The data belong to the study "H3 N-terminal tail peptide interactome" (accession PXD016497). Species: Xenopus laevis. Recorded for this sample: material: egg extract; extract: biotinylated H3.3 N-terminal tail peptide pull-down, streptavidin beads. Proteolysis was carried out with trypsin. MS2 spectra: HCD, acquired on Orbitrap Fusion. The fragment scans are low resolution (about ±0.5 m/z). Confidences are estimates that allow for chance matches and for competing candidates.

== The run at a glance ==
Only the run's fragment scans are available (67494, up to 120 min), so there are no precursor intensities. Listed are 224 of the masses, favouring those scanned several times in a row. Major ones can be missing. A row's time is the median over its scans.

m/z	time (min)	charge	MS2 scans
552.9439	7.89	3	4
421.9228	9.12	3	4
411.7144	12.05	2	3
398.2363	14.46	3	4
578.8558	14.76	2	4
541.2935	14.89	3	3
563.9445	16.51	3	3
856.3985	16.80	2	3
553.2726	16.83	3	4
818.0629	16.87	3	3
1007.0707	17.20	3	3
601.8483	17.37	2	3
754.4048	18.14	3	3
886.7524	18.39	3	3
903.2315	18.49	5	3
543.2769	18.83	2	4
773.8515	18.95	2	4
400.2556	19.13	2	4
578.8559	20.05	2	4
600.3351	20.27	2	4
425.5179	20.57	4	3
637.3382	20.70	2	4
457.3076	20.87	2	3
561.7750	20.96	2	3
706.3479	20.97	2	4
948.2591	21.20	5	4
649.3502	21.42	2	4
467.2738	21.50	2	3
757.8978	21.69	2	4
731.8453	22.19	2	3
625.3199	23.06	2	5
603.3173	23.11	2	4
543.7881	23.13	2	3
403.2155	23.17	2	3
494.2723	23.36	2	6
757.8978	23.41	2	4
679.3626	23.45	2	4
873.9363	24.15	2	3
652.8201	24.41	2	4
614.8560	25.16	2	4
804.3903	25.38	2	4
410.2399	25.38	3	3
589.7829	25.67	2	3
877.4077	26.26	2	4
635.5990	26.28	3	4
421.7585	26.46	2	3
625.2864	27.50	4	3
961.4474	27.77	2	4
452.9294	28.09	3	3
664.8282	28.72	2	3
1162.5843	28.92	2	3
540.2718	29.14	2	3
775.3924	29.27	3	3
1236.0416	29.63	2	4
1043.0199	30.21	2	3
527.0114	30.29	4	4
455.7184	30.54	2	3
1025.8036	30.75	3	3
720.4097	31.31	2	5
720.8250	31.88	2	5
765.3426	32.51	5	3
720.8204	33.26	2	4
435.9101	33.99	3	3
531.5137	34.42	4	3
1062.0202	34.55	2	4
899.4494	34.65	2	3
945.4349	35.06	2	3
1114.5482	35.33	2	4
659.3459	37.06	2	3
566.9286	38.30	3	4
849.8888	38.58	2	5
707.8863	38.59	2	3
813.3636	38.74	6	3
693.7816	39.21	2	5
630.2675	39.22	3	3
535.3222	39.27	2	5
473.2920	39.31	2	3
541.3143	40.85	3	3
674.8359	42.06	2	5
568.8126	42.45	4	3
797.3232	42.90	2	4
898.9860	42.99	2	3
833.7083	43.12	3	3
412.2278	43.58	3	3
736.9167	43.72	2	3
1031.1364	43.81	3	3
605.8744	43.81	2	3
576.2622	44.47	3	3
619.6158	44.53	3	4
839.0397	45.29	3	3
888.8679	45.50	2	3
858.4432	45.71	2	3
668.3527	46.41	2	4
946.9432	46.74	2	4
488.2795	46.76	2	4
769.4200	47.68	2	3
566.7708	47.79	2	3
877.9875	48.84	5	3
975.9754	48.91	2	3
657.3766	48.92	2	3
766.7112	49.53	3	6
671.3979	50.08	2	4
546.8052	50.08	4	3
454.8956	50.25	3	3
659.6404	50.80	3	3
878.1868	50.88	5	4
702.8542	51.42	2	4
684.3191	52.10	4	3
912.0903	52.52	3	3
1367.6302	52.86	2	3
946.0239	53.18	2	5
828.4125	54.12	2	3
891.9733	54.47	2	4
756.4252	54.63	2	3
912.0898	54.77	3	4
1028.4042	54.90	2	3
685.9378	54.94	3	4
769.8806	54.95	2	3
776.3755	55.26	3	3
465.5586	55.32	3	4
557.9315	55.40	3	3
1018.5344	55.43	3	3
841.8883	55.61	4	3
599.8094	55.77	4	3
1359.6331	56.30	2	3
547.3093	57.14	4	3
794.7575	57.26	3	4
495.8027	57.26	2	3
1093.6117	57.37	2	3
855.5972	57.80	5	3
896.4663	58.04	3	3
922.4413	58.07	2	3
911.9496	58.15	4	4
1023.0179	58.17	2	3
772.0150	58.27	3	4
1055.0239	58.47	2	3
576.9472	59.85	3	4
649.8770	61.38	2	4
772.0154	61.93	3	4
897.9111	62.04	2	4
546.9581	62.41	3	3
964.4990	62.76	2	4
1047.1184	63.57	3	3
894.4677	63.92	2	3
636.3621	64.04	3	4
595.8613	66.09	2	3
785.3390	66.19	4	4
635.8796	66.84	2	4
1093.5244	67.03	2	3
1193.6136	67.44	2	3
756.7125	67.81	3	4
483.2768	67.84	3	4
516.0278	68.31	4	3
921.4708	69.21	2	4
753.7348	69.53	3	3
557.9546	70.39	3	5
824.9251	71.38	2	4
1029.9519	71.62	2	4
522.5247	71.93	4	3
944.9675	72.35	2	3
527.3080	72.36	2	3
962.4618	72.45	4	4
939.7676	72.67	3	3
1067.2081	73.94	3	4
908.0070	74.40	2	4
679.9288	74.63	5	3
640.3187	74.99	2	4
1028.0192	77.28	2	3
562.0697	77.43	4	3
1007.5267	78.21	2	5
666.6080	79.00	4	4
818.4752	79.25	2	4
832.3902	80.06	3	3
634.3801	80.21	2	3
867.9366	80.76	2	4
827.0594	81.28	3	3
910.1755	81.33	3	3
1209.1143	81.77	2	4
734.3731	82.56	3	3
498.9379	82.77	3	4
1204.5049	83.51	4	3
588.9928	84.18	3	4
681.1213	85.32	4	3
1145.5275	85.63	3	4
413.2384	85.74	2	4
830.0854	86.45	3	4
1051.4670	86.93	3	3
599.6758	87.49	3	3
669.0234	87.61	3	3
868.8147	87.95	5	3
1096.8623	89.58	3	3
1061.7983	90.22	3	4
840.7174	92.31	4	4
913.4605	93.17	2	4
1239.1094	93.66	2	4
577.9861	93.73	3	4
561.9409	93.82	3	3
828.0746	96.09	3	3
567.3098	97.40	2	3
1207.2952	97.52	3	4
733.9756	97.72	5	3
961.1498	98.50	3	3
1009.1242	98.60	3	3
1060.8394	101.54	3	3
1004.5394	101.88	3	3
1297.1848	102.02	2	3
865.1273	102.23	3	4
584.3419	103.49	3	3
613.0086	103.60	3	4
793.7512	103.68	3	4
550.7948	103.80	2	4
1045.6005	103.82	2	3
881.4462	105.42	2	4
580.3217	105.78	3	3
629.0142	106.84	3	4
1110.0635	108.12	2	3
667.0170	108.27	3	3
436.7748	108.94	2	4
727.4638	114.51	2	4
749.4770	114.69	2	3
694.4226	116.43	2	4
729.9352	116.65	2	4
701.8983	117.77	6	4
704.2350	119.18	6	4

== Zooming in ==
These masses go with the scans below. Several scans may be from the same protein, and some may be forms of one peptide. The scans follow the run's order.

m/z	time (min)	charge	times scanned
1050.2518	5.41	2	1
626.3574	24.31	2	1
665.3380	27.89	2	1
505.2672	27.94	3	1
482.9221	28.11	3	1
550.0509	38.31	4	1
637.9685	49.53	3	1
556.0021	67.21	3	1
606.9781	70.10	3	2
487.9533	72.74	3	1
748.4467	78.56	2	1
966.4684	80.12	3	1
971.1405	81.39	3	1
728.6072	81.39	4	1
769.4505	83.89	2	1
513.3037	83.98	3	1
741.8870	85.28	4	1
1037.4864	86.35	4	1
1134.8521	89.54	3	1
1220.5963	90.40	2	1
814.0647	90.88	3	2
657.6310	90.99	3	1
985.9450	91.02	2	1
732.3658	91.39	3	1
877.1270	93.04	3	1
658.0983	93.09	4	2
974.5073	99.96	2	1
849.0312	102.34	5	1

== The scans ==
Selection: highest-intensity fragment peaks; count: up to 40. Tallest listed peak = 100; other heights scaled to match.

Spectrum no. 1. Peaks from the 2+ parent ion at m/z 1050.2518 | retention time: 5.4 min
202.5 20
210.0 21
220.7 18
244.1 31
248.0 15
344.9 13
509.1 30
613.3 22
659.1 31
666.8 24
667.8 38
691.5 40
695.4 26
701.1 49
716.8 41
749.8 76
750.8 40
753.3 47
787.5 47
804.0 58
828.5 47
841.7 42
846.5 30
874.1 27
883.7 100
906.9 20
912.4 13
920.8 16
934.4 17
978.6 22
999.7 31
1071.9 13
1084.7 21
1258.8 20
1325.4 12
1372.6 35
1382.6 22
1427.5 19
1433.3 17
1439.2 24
Interpretation: unknown

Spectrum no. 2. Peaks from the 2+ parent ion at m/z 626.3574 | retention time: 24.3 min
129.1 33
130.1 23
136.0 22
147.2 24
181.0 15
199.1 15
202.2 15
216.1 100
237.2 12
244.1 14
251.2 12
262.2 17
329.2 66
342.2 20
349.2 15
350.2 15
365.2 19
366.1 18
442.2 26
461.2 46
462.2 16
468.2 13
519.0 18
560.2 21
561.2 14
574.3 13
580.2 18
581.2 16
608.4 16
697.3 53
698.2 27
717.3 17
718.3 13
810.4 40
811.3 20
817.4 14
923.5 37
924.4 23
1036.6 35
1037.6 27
Interpretation: SQLLIHVAQDK
Confidence: near certain, 99%
Assigned peaks: [(129.1, "y1-H2O"), (147.2, "y1"), (199.1, "b2-NH3"), (216.1, "b2"), (244.1, "y2-H2O"), (262.2, "y2"), (329.2, "b3"), (349.2, "y6++"), (442.2, "b4"), (461.2, "y4"), (462.2, "y4 13C"), (519.0, "y9++"), (560.2, "y5"), (697.3, "y6"), (698.2, "y6 13C"), (810.4, "y7"), (811.3, "y7 13C"), (923.5, "y8"), (924.4, "y8 13C"), (1036.6, "y9"), (1037.6, "y9 13C")]

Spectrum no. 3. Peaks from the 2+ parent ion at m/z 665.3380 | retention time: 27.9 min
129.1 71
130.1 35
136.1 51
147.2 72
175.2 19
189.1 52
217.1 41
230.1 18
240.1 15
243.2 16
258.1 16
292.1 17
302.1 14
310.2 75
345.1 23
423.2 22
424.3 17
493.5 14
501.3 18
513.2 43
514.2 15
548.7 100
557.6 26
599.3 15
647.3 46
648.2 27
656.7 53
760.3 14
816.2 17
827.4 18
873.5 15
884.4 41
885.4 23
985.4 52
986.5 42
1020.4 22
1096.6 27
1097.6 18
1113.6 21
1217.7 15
Interpretation: SEQTGKEFLYK
Confidence: near certain, 99%
Assigned peaks: [(129.1, "y1-H2O"), (136.1, "immonium Y"), (147.2, "y1"), (189.1, "a2"), (217.1, "b2"), (292.1, "y2-H2O"), (310.2, "y2"), (345.1, "b3"), (423.2, "y3"), (493.5, "y8++"), (656.7, "precursor-H2O++"), (760.3, "b7"), (827.4, "y6"), (884.4, "y7"), (885.4, "y7 13C"), (985.4, "y8"), (1020.4, "b9"), (1096.6, "y9-NH3"), (1097.6, "y9-NH3 13C"), (1113.6, "y9")]

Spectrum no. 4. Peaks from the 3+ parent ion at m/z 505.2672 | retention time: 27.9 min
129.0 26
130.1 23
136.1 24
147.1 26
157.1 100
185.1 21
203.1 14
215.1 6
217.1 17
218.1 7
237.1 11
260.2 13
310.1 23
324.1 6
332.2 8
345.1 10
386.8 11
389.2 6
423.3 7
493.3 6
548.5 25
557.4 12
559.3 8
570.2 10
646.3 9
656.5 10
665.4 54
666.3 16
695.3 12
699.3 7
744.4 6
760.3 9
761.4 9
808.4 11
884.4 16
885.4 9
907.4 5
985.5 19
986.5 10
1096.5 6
Against scan 3, the neutral mass is about 184.12 Da heavier. The peaks in common include that scan's y1, y2, y3, y7, y8 and y8++.
Interpretation: AISEQTGKEFLYK
Confidence: near certain, 99%
Assigned peaks: [(129.0, "y1-H2O"), (136.1, "immonium Y"), (147.1, "y1"), (157.1, "a2"), (185.1, "b2"), (310.1, "y2"), (423.3, "y3"), (493.3, "y8++"), (557.4, "y9++"), (570.2, "y4"), (656.5, "y11-H2O++"), (665.4, "y11++"), (699.3, "y5"), (884.4, "y7"), (885.4, "y7 13C"), (985.5, "y8"), (986.5, "y8 13C"), (1096.5, "y9-NH3")]

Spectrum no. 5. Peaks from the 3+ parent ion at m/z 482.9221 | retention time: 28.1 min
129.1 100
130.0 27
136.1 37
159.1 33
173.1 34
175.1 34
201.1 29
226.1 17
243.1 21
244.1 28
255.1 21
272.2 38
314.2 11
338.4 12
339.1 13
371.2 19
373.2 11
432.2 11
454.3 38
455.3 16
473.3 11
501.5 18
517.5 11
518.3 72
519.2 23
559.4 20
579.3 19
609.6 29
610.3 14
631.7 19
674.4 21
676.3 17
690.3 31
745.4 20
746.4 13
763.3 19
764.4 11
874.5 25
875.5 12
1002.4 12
Interpretation: NQAMKEAGVFVPR
Confidence: near certain, 99%
Assigned peaks: [(175.1, "y1"), (226.1, "b2-NH3"), (243.1, "b2"), (255.1, "y2-NH3"), (272.2, "y2"), (314.2, "b3"), (371.2, "y3"), (373.2, "y7++"), (518.3, "y4"), (519.2, "y4 13C"), (579.3, "b11-H2O++"), (674.4, "y6"), (745.4, "y7"), (874.5, "y8"), (875.5, "y8 13C"), (1002.4, "y9")]

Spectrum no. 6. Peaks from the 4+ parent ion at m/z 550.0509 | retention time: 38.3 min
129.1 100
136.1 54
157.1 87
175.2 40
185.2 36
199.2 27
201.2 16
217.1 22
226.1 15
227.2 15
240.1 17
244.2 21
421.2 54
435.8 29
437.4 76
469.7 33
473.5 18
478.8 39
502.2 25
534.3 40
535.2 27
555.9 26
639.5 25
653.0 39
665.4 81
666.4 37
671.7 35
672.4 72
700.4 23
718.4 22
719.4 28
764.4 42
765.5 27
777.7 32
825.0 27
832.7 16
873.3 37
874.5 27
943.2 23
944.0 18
Interpretation: AIKDSQGPLKEHEVMIFVR
Confidence: near certain, 99%
Assigned peaks: [(175.2, "y1"), (185.2, "b2"), (421.2, "y3"), (435.8, "b12+++"), (478.8, "b13+++"), (534.3, "y4"), (653.0, "b12++"), (665.4, "y5"), (666.4, "y5 13C"), (671.7, "y17+++"), (700.4, "b7"), (764.4, "y6"), (765.5, "y6 13C"), (832.7, "b15++"), (943.2, "y16++")]

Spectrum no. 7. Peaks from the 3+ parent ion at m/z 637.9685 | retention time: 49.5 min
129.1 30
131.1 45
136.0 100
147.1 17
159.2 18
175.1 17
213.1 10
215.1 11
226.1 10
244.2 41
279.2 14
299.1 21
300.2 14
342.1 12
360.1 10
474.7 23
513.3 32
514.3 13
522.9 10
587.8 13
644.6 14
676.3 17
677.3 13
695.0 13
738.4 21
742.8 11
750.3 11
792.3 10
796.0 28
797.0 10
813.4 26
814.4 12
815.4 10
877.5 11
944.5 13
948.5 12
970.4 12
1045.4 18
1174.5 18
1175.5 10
Interpretation: SAYDSTIETMHYPQIR
Confidence: near certain, 99%
Assigned peaks: [(131.1, "a2"), (136.0, "immonium Y"), (159.2, "b2"), (175.1, "y1"), (513.3, "y4"), (514.3, "y4 13C"), (587.8, "y9++"), (644.6, "y10++"), (676.3, "y5"), (695.0, "y11++"), (738.4, "y12++ or b7"), (796.0, "y13++"), (813.4, "y6"), (814.4, "y6 13C"), (877.5, "y14++"), (944.5, "y7"), (1045.4, "y8"), (1174.5, "y9"), (1175.5, "y9 13C")]

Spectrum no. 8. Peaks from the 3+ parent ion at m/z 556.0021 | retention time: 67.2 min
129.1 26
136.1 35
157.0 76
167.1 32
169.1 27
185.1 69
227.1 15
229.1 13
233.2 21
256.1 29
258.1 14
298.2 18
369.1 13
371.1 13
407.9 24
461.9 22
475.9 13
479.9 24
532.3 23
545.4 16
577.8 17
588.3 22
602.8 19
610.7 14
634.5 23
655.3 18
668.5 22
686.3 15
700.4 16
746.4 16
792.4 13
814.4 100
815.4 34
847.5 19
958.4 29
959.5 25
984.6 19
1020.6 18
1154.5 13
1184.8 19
Interpretation: AIAIIAEGIPEALTRK
Confidence: very likely, 90%
Assigned peaks: [(157.0, "a2"), (167.1, "b2-H2O"), (185.1, "b2"), (256.1, "b3"), (369.1, "b4"), (407.9, "y7++"), (532.3, "y15+++"), (588.3, "y5"), (700.4, "y6-NH3"), (814.4, "y7"), (815.4, "y7 13C"), (984.6, "y9"), (1184.8, "y11")]

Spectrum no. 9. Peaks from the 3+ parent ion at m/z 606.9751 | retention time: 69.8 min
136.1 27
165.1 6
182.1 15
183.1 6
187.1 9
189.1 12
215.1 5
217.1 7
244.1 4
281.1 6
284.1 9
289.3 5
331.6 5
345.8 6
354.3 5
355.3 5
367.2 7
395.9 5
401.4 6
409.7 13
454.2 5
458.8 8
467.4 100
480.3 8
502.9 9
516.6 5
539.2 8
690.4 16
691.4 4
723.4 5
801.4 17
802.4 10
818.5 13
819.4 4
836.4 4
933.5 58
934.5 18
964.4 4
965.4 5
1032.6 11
Interpretation: SEPSVAALVYPFTGDHK via the M+1 peak
Confidence: likely, 75%
Assigned peaks: [(136.1, "immonium Y"), (189.1, "a2"), (217.1, "b2"), (284.1, "y2"), (355.3, "y9+++"), (467.4, "y13-H2O+++"), (539.2, "y5-H2O"), (801.4, "y7"), (802.4, "y7 13C"), (964.4, "y8")]

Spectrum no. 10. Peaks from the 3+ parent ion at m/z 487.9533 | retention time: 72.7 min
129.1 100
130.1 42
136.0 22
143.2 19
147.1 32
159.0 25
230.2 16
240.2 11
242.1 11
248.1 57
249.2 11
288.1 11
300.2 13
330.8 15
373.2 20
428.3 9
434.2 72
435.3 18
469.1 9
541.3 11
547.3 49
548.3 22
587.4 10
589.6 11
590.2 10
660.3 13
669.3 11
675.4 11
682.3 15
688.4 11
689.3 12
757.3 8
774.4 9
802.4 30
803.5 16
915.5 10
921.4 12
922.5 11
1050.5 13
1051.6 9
Interpretation: LGLKEFNILWTK
Confidence: near certain, 99%
Assigned peaks: [(129.1, "y1-H2O"), (147.1, "y1"), (159.0, "immonium W"), (248.1, "y2"), (330.8, "y5++"), (434.2, "y3"), (435.3, "y3 13C"), (541.3, "b5"), (547.3, "y4"), (548.3, "y4 13C"), (589.6, "y9++"), (660.3, "y5"), (688.4, "b6"), (757.3, "y6-NH3"), (774.4, "y6"), (802.4, "b7"), (803.5, "b7 13C"), (915.5, "b8"), (921.4, "y7"), (1050.5, "y8"), (1051.6, "y8 13C")]

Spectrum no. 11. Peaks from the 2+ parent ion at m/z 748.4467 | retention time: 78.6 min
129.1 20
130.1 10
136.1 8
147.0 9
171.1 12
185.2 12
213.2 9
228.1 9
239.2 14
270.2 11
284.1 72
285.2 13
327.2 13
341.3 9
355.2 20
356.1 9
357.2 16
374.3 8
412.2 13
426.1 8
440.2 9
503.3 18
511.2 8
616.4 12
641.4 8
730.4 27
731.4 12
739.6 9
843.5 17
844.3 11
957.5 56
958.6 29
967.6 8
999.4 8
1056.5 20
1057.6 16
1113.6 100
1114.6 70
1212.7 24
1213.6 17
Interpretation: LGLVGVNLNLEQVK
Confidence: near certain, 99%
Assigned peaks: [(129.1, "y1-H2O"), (147.0, "y1"), (171.1, "b2"), (228.1, "y2-H2O"), (284.1, "b3"), (355.2, "a4"), (357.2, "y3-NH3"), (374.3, "y3"), (412.2, "a5"), (440.2, "b5"), (503.3, "y4"), (511.2, "a6"), (616.4, "y5"), (730.4, "y6"), (731.4, "y6 13C"), (739.6, "precursor-H2O++"), (843.5, "y7"), (844.3, "y7 13C"), (957.5, "y8"), (958.6, "y8 13C"), (1056.5, "y9"), (1057.6, "y9 13C"), (1113.6, "y10"), (1114.6, "y10 13C"), (1212.7, "y11"), (1213.6, "y11 13C")]

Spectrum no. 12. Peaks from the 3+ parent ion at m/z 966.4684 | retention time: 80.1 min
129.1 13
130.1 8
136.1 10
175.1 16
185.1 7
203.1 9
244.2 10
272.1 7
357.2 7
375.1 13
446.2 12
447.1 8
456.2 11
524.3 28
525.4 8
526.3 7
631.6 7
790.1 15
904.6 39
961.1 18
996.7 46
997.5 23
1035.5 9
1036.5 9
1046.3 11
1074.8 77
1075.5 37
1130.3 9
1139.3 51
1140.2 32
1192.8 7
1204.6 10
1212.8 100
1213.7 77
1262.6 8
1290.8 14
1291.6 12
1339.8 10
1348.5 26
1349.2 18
Interpretation: TTDGVFEGVAIGGDRYPGSTFMDHVLR
Confidence: near certain, 99%
Assigned peaks: [(136.1, "immonium Y"), (175.1, "y1"), (185.1, "b2-H2O"), (203.1, "b2"), (357.2, "b4-H2O"), (375.1, "b4"), (446.2, "a5"), (456.2, "b5-H2O"), (524.3, "y4"), (525.4, "y4 13C"), (790.1, "y13++"), (904.6, "y16++"), (961.1, "y17++"), (996.7, "y18++"), (1046.3, "y19++"), (1074.8, "y20++"), (1130.3, "b22++ or y21-H2O++"), (1139.3, "y21++"), (1204.6, "b13"), (1212.8, "y22++"), (1262.6, "y23++"), (1290.8, "y24++"), (1348.5, "y25++")]

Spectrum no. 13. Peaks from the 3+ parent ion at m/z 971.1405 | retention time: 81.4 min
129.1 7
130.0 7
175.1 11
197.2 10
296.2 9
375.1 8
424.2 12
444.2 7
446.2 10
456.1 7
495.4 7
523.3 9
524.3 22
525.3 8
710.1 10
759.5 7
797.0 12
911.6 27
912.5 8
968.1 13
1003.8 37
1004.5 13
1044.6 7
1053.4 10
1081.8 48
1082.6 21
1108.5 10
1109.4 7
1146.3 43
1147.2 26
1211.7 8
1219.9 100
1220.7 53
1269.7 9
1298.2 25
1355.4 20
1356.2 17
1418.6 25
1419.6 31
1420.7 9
Interpretation: TTDGVFEGVAIGGDRYPASTFMDHVLR
Confidence: near certain, 99%
Assigned peaks: [(175.1, "y1"), (375.1, "b4"), (446.2, "a5"), (456.1, "b5-H2O"), (524.3, "y4"), (525.3, "y4 13C"), (797.0, "y13++"), (911.6, "y16++"), (968.1, "y17++"), (1003.8, "y18++"), (1053.4, "y19++"), (1081.8, "y20++"), (1146.3, "y21++"), (1219.9, "y22++"), (1355.4, "y25++"), (1418.6, "y12-H2O"), (1419.6, "y12-NH3"), (1420.7, "y12-NH3 13C")]

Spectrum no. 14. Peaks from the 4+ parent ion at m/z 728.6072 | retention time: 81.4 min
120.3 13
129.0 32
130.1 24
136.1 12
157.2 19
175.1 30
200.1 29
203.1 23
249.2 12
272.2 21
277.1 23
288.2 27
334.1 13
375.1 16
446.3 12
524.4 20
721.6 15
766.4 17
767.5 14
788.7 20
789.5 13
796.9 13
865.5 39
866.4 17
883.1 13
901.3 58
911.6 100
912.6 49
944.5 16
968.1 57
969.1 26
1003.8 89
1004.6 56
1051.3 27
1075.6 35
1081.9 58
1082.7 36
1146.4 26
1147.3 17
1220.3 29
Same neutral mass as scan 13, in a different charge state and at about the same time. Shared peaks include scan 13's y1, y4, y13++, y16++, y17++, y18++, y20++ and y21++.
Interpretation: TTDGVFEGVAIGGDRYPASTFMDHVLR
Confidence: near certain, 99%
Assigned peaks: [(120.3, "immonium F"), (136.1, "immonium Y"), (157.2, "y1-H2O"), (175.1, "y1"), (203.1, "b2"), (288.2, "y2"), (375.1, "b4"), (446.3, "a5"), (524.4, "y4"), (721.6, "y20+++"), (796.9, "y13++"), (865.5, "y24+++"), (883.1, "y15++"), (911.6, "y16++"), (968.1, "y17++"), (1003.8, "y18++"), (1081.9, "y20++"), (1146.4, "y21++")]

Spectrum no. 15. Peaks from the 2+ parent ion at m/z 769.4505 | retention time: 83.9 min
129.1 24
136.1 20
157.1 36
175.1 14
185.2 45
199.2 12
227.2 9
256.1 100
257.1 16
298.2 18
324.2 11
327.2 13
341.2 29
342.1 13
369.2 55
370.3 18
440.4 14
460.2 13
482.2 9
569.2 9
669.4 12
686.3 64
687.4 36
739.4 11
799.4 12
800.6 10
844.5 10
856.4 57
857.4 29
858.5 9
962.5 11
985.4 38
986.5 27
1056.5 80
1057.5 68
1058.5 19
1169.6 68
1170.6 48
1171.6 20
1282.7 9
Against scan 8, the neutral mass is about 128.10 Da lighter. Shared peaks include scan 8's b2, b3 and b4. Shifted by that mass: that scan's y5 to 460.2 (y4 here), y7 to 686.3 (y6 here), y9 to 856.4 (y8 here), y11 to 1056.5 (y10 here).
Interpretation: AIAIIAEGIPEALTR
Confidence: near certain, 99%
Assigned peaks: [(157.1, "a2"), (175.1, "y1"), (185.2, "b2"), (256.1, "b3"), (341.2, "a4"), (369.2, "b4"), (370.3, "b4 13C"), (460.2, "y4"), (482.2, "b5"), (686.3, "y6"), (687.4, "y6 13C"), (739.4, "b8"), (799.4, "y7"), (856.4, "y8"), (857.4, "y8 13C"), (985.4, "y9"), (986.5, "y9 13C"), (1056.5, "y10"), (1057.5, "y10 13C"), (1169.6, "y11"), (1170.6, "y11 13C"), (1282.7, "y12")]

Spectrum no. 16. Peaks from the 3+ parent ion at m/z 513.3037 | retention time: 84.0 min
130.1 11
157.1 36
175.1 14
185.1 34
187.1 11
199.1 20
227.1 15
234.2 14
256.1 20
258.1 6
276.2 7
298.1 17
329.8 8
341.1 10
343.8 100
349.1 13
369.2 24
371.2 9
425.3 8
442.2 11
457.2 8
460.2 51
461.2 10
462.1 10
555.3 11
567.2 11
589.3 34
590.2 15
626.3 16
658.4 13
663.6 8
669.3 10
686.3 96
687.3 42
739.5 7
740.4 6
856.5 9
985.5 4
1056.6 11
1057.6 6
Same neutral mass as scan 15, at another charge and at about the same time. Shared peaks include scan 15's b4, b8, y1, y4, y6, y8, y9 and y10.
Interpretation: AIAIIAEGIPEALTR
Confidence: near certain, 99%
Assigned peaks: [(157.1, "a2 or y1-H2O"), (175.1, "y1"), (185.1, "b2"), (256.1, "b3"), (258.1, "y2-H2O"), (276.2, "y2"), (343.8, "y6++"), (369.2, "b4"), (371.2, "y3-H2O"), (442.2, "y4-H2O"), (460.2, "y4"), (461.2, "y4 13C"), (589.3, "y5"), (590.2, "y5 13C"), (669.3, "y6-NH3"), (686.3, "y6"), (687.3, "y6 13C"), (739.5, "b8"), (856.5, "y8"), (985.5, "y9"), (1056.6, "y10"), (1057.6, "y10 13C")]

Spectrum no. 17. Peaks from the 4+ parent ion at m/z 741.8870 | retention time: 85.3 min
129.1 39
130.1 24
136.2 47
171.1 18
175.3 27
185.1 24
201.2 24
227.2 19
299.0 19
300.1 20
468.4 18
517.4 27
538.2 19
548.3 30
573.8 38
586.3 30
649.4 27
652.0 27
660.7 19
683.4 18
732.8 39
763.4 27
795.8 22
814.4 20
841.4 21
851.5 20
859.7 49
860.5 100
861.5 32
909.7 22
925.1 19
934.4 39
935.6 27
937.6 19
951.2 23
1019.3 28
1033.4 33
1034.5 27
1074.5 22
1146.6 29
Interpretation: FRLPAGEYVIVPSTFDPHKVGDFCLR via the M+1 peak
Confidence: very likely, 90%
Assigned peaks: [(136.2, "immonium Y"), (517.4, "b9++"), (538.2, "y4"), (573.8, "b10++ or y15+++"), (586.3, "y10++"), (859.7, "y15++"), (909.7, "y16++"), (934.4, "b8"), (935.6, "b8 13C"), (1033.4, "b9"), (1034.5, "b9 13C"), (1074.5, "y9"), (1146.6, "b10")]

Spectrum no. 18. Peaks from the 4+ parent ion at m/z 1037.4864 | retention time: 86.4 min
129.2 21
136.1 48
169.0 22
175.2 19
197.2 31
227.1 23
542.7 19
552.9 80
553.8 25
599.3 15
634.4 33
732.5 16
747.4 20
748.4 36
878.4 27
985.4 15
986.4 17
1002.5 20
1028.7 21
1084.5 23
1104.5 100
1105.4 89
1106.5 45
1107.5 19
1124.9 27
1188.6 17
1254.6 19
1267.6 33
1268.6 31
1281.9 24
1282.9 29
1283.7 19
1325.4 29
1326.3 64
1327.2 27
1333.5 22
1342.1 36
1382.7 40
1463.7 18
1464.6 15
Interpretation: GPGATDSVDGQVLGQLSGEEPDRTWEPVYPEMSEEQVR via the M+2 peak
Confidence: very likely, 90%
Assigned peaks: [(136.1, "immonium Y"), (175.2, "y1"), (542.7, "b12++"), (552.9, "y9++"), (599.3, "b13++"), (634.4, "y10++"), (732.5, "y12++"), (747.4, "y6"), (748.4, "b16++"), (878.4, "y7"), (985.4, "b11"), (1084.5, "b12"), (1104.5, "y9"), (1105.4, "y9 13C"), (1254.6, "b14"), (1267.6, "y10"), (1268.6, "y10 13C"), (1342.1, "b26++"), (1463.7, "y12"), (1464.6, "y12 13C")]

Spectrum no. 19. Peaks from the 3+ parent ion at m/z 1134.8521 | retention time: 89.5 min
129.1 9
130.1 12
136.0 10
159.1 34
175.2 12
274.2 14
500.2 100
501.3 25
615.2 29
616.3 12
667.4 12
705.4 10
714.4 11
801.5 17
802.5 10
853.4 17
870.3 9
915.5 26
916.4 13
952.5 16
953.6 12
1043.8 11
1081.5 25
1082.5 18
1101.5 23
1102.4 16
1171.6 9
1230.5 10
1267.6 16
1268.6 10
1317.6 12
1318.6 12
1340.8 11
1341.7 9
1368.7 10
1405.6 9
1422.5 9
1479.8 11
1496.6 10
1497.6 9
Interpretation: IRNPWGEVEWTGAWSDNSSEWNSVDPEVR
Confidence: near certain, 99%
Assigned peaks: [(159.1, "immonium W"), (175.2, "y1"), (274.2, "y2"), (500.2, "y4"), (501.3, "y4 13C"), (615.2, "y5"), (616.3, "y5 13C"), (667.4, "b5"), (714.4, "y6"), (801.5, "y7"), (802.5, "y7 13C"), (853.4, "b7"), (915.5, "y8"), (916.4, "y8 13C"), (952.5, "b8"), (953.6, "b8 13C"), (1043.8, "b18++"), (1081.5, "b9"), (1082.5, "b9 13C"), (1101.5, "y9"), (1102.4, "y9 13C"), (1230.5, "y10"), (1267.6, "b10"), (1268.6, "b10 13C"), (1317.6, "y11"), (1368.7, "b11 or y24++"), (1496.6, "b13"), (1497.6, "b13 13C")]

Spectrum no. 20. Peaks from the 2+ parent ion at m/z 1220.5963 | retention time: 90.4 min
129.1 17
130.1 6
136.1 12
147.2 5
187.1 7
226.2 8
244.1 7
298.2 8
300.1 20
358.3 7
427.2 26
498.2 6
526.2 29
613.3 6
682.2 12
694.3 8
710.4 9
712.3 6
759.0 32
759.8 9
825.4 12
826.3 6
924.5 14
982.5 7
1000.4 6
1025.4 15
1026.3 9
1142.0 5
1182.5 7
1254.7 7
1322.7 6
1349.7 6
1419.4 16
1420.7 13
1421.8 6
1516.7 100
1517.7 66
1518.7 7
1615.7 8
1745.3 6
Interpretation: GEIVPAEEVPPPTVPMDYSWAR
Confidence: very likely, 90%
Assigned peaks: [(136.1, "immonium Y"), (187.1, "b2"), (300.1, "b3"), (682.2, "y5"), (710.4, "y12++"), (759.0, "y13++"), (825.4, "b8"), (826.3, "b8 13C"), (924.5, "b9"), (1025.4, "y8"), (1026.3, "y8 13C"), (1322.7, "y11"), (1516.7, "y13"), (1517.7, "y13 13C"), (1615.7, "y14")]

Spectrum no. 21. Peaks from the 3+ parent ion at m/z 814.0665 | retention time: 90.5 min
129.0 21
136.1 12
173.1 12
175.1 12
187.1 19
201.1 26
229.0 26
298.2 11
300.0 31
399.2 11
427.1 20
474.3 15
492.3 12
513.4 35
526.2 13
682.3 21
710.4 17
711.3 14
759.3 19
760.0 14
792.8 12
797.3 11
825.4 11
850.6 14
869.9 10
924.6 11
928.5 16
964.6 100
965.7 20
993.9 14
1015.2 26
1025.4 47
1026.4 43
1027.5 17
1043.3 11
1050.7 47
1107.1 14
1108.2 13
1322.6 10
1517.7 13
The same neutral mass as scan 20, at another charge and at about the same time. Shared peaks include that scan's b3, b8, b9, y5, y8, y11, y12++ and y13++.
Interpretation: GEIVPAEEVPPPTVPMDYSWAR
Confidence: near certain, 99%
Assigned peaks: [(136.1, "immonium Y"), (175.1, "y1"), (187.1, "b2"), (229.0, "y2-NH3"), (300.0, "b3"), (399.2, "b4"), (513.4, "y8++"), (682.3, "y5"), (710.4, "y12++"), (759.3, "y13++"), (797.3, "y6"), (825.4, "b8"), (924.6, "b9"), (928.5, "y7 or y16-H2O++"), (1025.4, "y8"), (1322.6, "y11")]

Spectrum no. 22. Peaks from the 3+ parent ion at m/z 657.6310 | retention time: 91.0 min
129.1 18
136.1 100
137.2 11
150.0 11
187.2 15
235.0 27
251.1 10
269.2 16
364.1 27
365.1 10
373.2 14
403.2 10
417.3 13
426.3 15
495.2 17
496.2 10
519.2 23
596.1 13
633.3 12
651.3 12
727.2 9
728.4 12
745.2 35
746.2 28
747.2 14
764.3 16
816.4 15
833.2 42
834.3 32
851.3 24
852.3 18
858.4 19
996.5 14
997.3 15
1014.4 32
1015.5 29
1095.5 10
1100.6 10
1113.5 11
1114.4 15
Interpretation: HPWDDISYVLPEHMTM
Confidence: near certain, 99%
Assigned peaks: [(136.1, "immonium Y"), (150.0, "y1"), (235.0, "b2"), (251.1, "y2"), (364.1, "y3-H2O"), (373.2, "y6++"), (403.2, "b3-H2O"), (426.3, "b7++"), (519.2, "y4"), (651.3, "b5"), (727.2, "y6-H2O or b12++"), (745.2, "y6"), (764.3, "b6"), (833.2, "b7-H2O"), (851.3, "b7"), (858.4, "y7"), (1014.4, "b8"), (1095.5, "b9-H2O"), (1113.5, "b9")]

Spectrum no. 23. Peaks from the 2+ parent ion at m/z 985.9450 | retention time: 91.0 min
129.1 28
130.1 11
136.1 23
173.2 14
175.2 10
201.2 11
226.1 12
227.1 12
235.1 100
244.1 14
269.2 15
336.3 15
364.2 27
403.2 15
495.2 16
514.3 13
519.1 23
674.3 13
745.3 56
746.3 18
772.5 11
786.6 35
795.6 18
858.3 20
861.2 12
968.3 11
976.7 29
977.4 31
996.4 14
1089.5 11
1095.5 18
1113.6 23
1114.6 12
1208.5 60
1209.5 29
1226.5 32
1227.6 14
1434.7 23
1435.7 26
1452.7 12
Same neutral mass as scan 22, in a different charge state and at about the same time. The peaks in common include scan 22's b2, b9, y4, y6 and y7.
Interpretation: HPWDDISYVLPEHMTM
Confidence: very likely, 90%
Assigned peaks: [(136.1, "immonium Y"), (235.1, "b2"), (364.2, "y3-H2O"), (403.2, "b3-H2O"), (519.1, "y4"), (745.3, "y6"), (786.6, "b13-H2O++"), (795.6, "b13++"), (858.3, "y7"), (996.4, "b8-H2O"), (1095.5, "b9-H2O"), (1113.6, "b9"), (1114.6, "b9 13C"), (1208.5, "b10-H2O"), (1209.5, "b10-H2O 13C"), (1226.5, "b10"), (1227.6, "b10 13C"), (1434.7, "b12-H2O"), (1435.7, "y12"), (1452.7, "b12")]

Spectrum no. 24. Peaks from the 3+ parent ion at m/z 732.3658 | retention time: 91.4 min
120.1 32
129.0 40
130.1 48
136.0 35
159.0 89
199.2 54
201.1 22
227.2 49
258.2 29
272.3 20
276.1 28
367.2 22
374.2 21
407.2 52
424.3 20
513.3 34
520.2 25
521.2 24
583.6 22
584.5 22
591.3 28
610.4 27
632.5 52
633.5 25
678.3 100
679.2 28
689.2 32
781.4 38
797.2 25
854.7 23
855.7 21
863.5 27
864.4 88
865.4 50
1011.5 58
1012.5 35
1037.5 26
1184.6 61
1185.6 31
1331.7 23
Interpretation: LLFVHSAEGTEFWSALMEK
Confidence: near certain, 99%
Assigned peaks: [(120.1, "immonium F"), (129.0, "y1-H2O"), (130.1, "y1-NH3"), (159.0, "immonium W"), (199.2, "a2"), (227.2, "b2"), (258.2, "y2-H2O"), (276.1, "y2"), (374.2, "b3"), (407.2, "y3"), (520.2, "y4"), (583.6, "b11-H2O++"), (591.3, "y5"), (610.4, "b5"), (678.3, "y6"), (679.2, "y6 13C"), (864.4, "y7"), (865.4, "y7 13C"), (1011.5, "y8"), (1012.5, "y8 13C"), (1037.5, "b10-H2O"), (1184.6, "b11"), (1185.6, "b11 13C"), (1331.7, "b12")]

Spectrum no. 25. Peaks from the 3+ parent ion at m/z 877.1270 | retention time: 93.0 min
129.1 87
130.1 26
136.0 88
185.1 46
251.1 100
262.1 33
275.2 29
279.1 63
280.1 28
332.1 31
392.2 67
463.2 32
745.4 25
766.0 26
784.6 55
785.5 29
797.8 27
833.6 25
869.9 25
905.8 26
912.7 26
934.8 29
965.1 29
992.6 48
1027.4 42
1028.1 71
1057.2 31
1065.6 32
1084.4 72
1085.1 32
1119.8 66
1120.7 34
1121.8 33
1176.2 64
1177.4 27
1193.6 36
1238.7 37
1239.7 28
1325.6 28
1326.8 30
Interpretation: MFLALAGDDKEISPHELFNILQK
Confidence: near certain, 99%
Assigned peaks: [(129.1, "y1-H2O"), (251.1, "a2"), (275.2, "y2"), (279.1, "b2"), (392.2, "b3"), (463.2, "b4"), (784.6, "y13++"), (833.6, "y22+++"), (905.8, "y15++"), (934.8, "b17++"), (1027.4, "y18++"), (1084.4, "y19++"), (1119.8, "y20++"), (1176.2, "y21++"), (1238.7, "y10"), (1239.7, "y10 13C"), (1325.6, "y11")]

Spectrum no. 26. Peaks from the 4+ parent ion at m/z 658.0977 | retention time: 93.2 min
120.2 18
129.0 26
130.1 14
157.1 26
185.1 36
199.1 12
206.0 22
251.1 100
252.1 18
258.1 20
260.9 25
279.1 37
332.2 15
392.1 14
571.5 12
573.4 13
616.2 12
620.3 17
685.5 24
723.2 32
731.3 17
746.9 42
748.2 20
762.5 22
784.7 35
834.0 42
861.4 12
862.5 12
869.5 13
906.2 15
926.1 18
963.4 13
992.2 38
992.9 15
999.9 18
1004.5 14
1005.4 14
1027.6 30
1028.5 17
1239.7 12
Same neutral mass as scan 25, at another charge and at about the same time. Recurring here: scan 25's b2, b3, y15++ and y18++.
Interpretation: MFLALAGDDKEISPHELFNILQK
Confidence: near certain, 99%
Assigned peaks: [(120.2, "immonium F"), (129.0, "y1-H2O"), (251.1, "a2"), (258.1, "y2-NH3"), (279.1, "b2"), (392.1, "b3"), (571.5, "y9++"), (685.5, "y18+++"), (723.2, "y19+++"), (746.9, "y20+++"), (748.2, "b20+++"), (762.5, "y6"), (784.7, "y13++ or y21+++"), (906.2, "y15++"), (963.4, "y16++"), (992.2, "y17++"), (1004.5, "y8"), (1027.6, "y18++")]

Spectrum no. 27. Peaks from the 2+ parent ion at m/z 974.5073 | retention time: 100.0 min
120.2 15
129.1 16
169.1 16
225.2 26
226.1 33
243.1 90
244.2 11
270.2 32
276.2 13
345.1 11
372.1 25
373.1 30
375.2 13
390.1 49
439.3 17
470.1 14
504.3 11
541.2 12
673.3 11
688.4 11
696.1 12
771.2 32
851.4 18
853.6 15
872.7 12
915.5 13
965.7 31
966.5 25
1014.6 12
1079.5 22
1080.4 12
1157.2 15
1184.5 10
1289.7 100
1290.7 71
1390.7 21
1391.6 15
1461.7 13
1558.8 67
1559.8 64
Interpretation: QNFPATPLLDYALEVEK
Confidence: near certain, 99%
Assigned peaks: [(120.2, "immonium F"), (129.1, "y1-H2O"), (225.2, "b2-H2O"), (226.1, "b2-NH3"), (243.1, "b2"), (276.2, "y2"), (372.1, "b3-H2O"), (373.1, "b3-NH3"), (375.2, "y3"), (390.1, "b3"), (470.1, "b4-NH3"), (504.3, "y4"), (541.2, "b5-NH3"), (688.4, "y6"), (696.1, "y12++"), (851.4, "y7"), (853.6, "y15++"), (965.7, "precursor-H2O++"), (1079.5, "y9"), (1080.4, "y9 13C"), (1289.7, "y11"), (1290.7, "y11 13C"), (1390.7, "y12"), (1391.6, "y12 13C"), (1461.7, "y13"), (1558.8, "y14"), (1559.8, "y14 13C")]

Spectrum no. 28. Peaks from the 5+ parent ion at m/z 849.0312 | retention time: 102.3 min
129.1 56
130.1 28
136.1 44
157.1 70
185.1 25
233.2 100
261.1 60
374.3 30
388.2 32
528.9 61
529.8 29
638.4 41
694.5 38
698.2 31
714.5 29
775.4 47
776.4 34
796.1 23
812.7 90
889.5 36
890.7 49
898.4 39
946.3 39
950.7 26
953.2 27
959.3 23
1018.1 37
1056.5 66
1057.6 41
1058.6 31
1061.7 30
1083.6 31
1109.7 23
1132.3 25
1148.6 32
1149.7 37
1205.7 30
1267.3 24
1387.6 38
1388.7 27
Interpretation: ALPYLNQDFEALRNECLQSGSLFKDPSFPAIHSSLGFK via the M+1 peak
Confidence: very likely, 85%
Assigned peaks: [(129.1, "y1-H2O"), (136.1, "immonium Y"), (157.1, "a2"), (185.1, "b2"), (388.2, "y7++"), (528.9, "y10++"), (638.4, "y6"), (694.5, "y13++"), (775.4, "y7"), (889.5, "y16++"), (959.3, "y9"), (1018.1, "y19++"), (1056.5, "y10"), (1057.6, "y10 13C"), (1061.7, "y20++"), (1132.3, "b20++"), (1387.6, "y13"), (1388.7, "y13 13C")]

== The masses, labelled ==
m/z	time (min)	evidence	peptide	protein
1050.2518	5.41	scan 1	no label	-
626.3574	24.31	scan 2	SQLLIHVAQDK	acly.L
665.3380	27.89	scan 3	SEQTGKEFLYK	acly.L
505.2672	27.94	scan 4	AISEQTGKEFLYK	acly.L
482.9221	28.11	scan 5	NQAMKEAGVFVPR	acly.L
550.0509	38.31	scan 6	AIKDSQGPLKEHEVMIFVR	acly.L
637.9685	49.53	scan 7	SAYDSTIETMHYPQIR	a variant or close relative of acly.L
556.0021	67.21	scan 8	AIAIIAEGIPEALTRK	acly.L
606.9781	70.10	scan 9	SEPSVAALVYPFTGDHK via the M+1 peak (uncertain)	acly.L, if the peptide is right
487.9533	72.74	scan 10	LGLKEFNILWTK	capn2.L
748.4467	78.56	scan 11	LGLVGVNLNLEQVK	acly.L
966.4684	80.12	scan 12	TTDGVFEGVAIGGDRYPGSTFMDHVLR	a variant or close relative of acly.L
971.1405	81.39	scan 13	TTDGVFEGVAIGGDRYPASTFMDHVLR	acly.L
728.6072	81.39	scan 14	TTDGVFEGVAIGGDRYPASTFMDHVLR	acly.L
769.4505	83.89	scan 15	AIAIIAEGIPEALTR	acly.L
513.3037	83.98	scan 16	AIAIIAEGIPEALTR	acly.L
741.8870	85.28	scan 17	FRLPAGEYVIVPSTFDPHKVGDFCLR via the M+1 peak	capn2.L
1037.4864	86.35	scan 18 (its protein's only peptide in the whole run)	GPGATDSVDGQVLGQLSGEEPDRTWEPVYPEMSEEQVR via the M+2 peak	birc7-b (rests on one peptide)
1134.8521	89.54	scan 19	IRNPWGEVEWTGAWSDNSSEWNSVDPEVR	capn2.L
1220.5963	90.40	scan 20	GEIVPAEEVPPPTVPMDYSWAR	acly.L
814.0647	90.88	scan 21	GEIVPAEEVPPPTVPMDYSWAR	acly.L
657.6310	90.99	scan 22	HPWDDISYVLPEHMTM	acly.L
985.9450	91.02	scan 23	HPWDDISYVLPEHMTM	acly.L
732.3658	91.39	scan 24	LLFVHSAEGTEFWSALMEK	capn2.L
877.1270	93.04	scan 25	MFLALAGDDKEISPHELFNILQK	capn2.L
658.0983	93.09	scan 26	MFLALAGDDKEISPHELFNILQK	capn2.L
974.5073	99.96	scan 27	QNFPATPLLDYALEVEK	acly.L
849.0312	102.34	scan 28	ALPYLNQDFEALRNECLQSGSLFKDPSFPAIHSSLGFK via the M+1 peak	capn2.L

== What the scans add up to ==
- Scans 2, 3, 4, 5, 6, 7, 8, 11, 12, 13, 14, 15, 16, 20, 21, 22, 23 and 27: 14 peptides of ATP-citrate synthase (acly.L, A0A8J0TTH1) or of its close relatives. Scan 9 may belong here too.
- Scans 10, 17, 19, 24, 25, 26 and 28: 6 peptides of Calpain-2 catalytic subunit (capn2.L, Q6P415). These scans cover residues 24-61, 165-183, 284-312, 475-500, 536-558 and 591-602 of its 699 residues.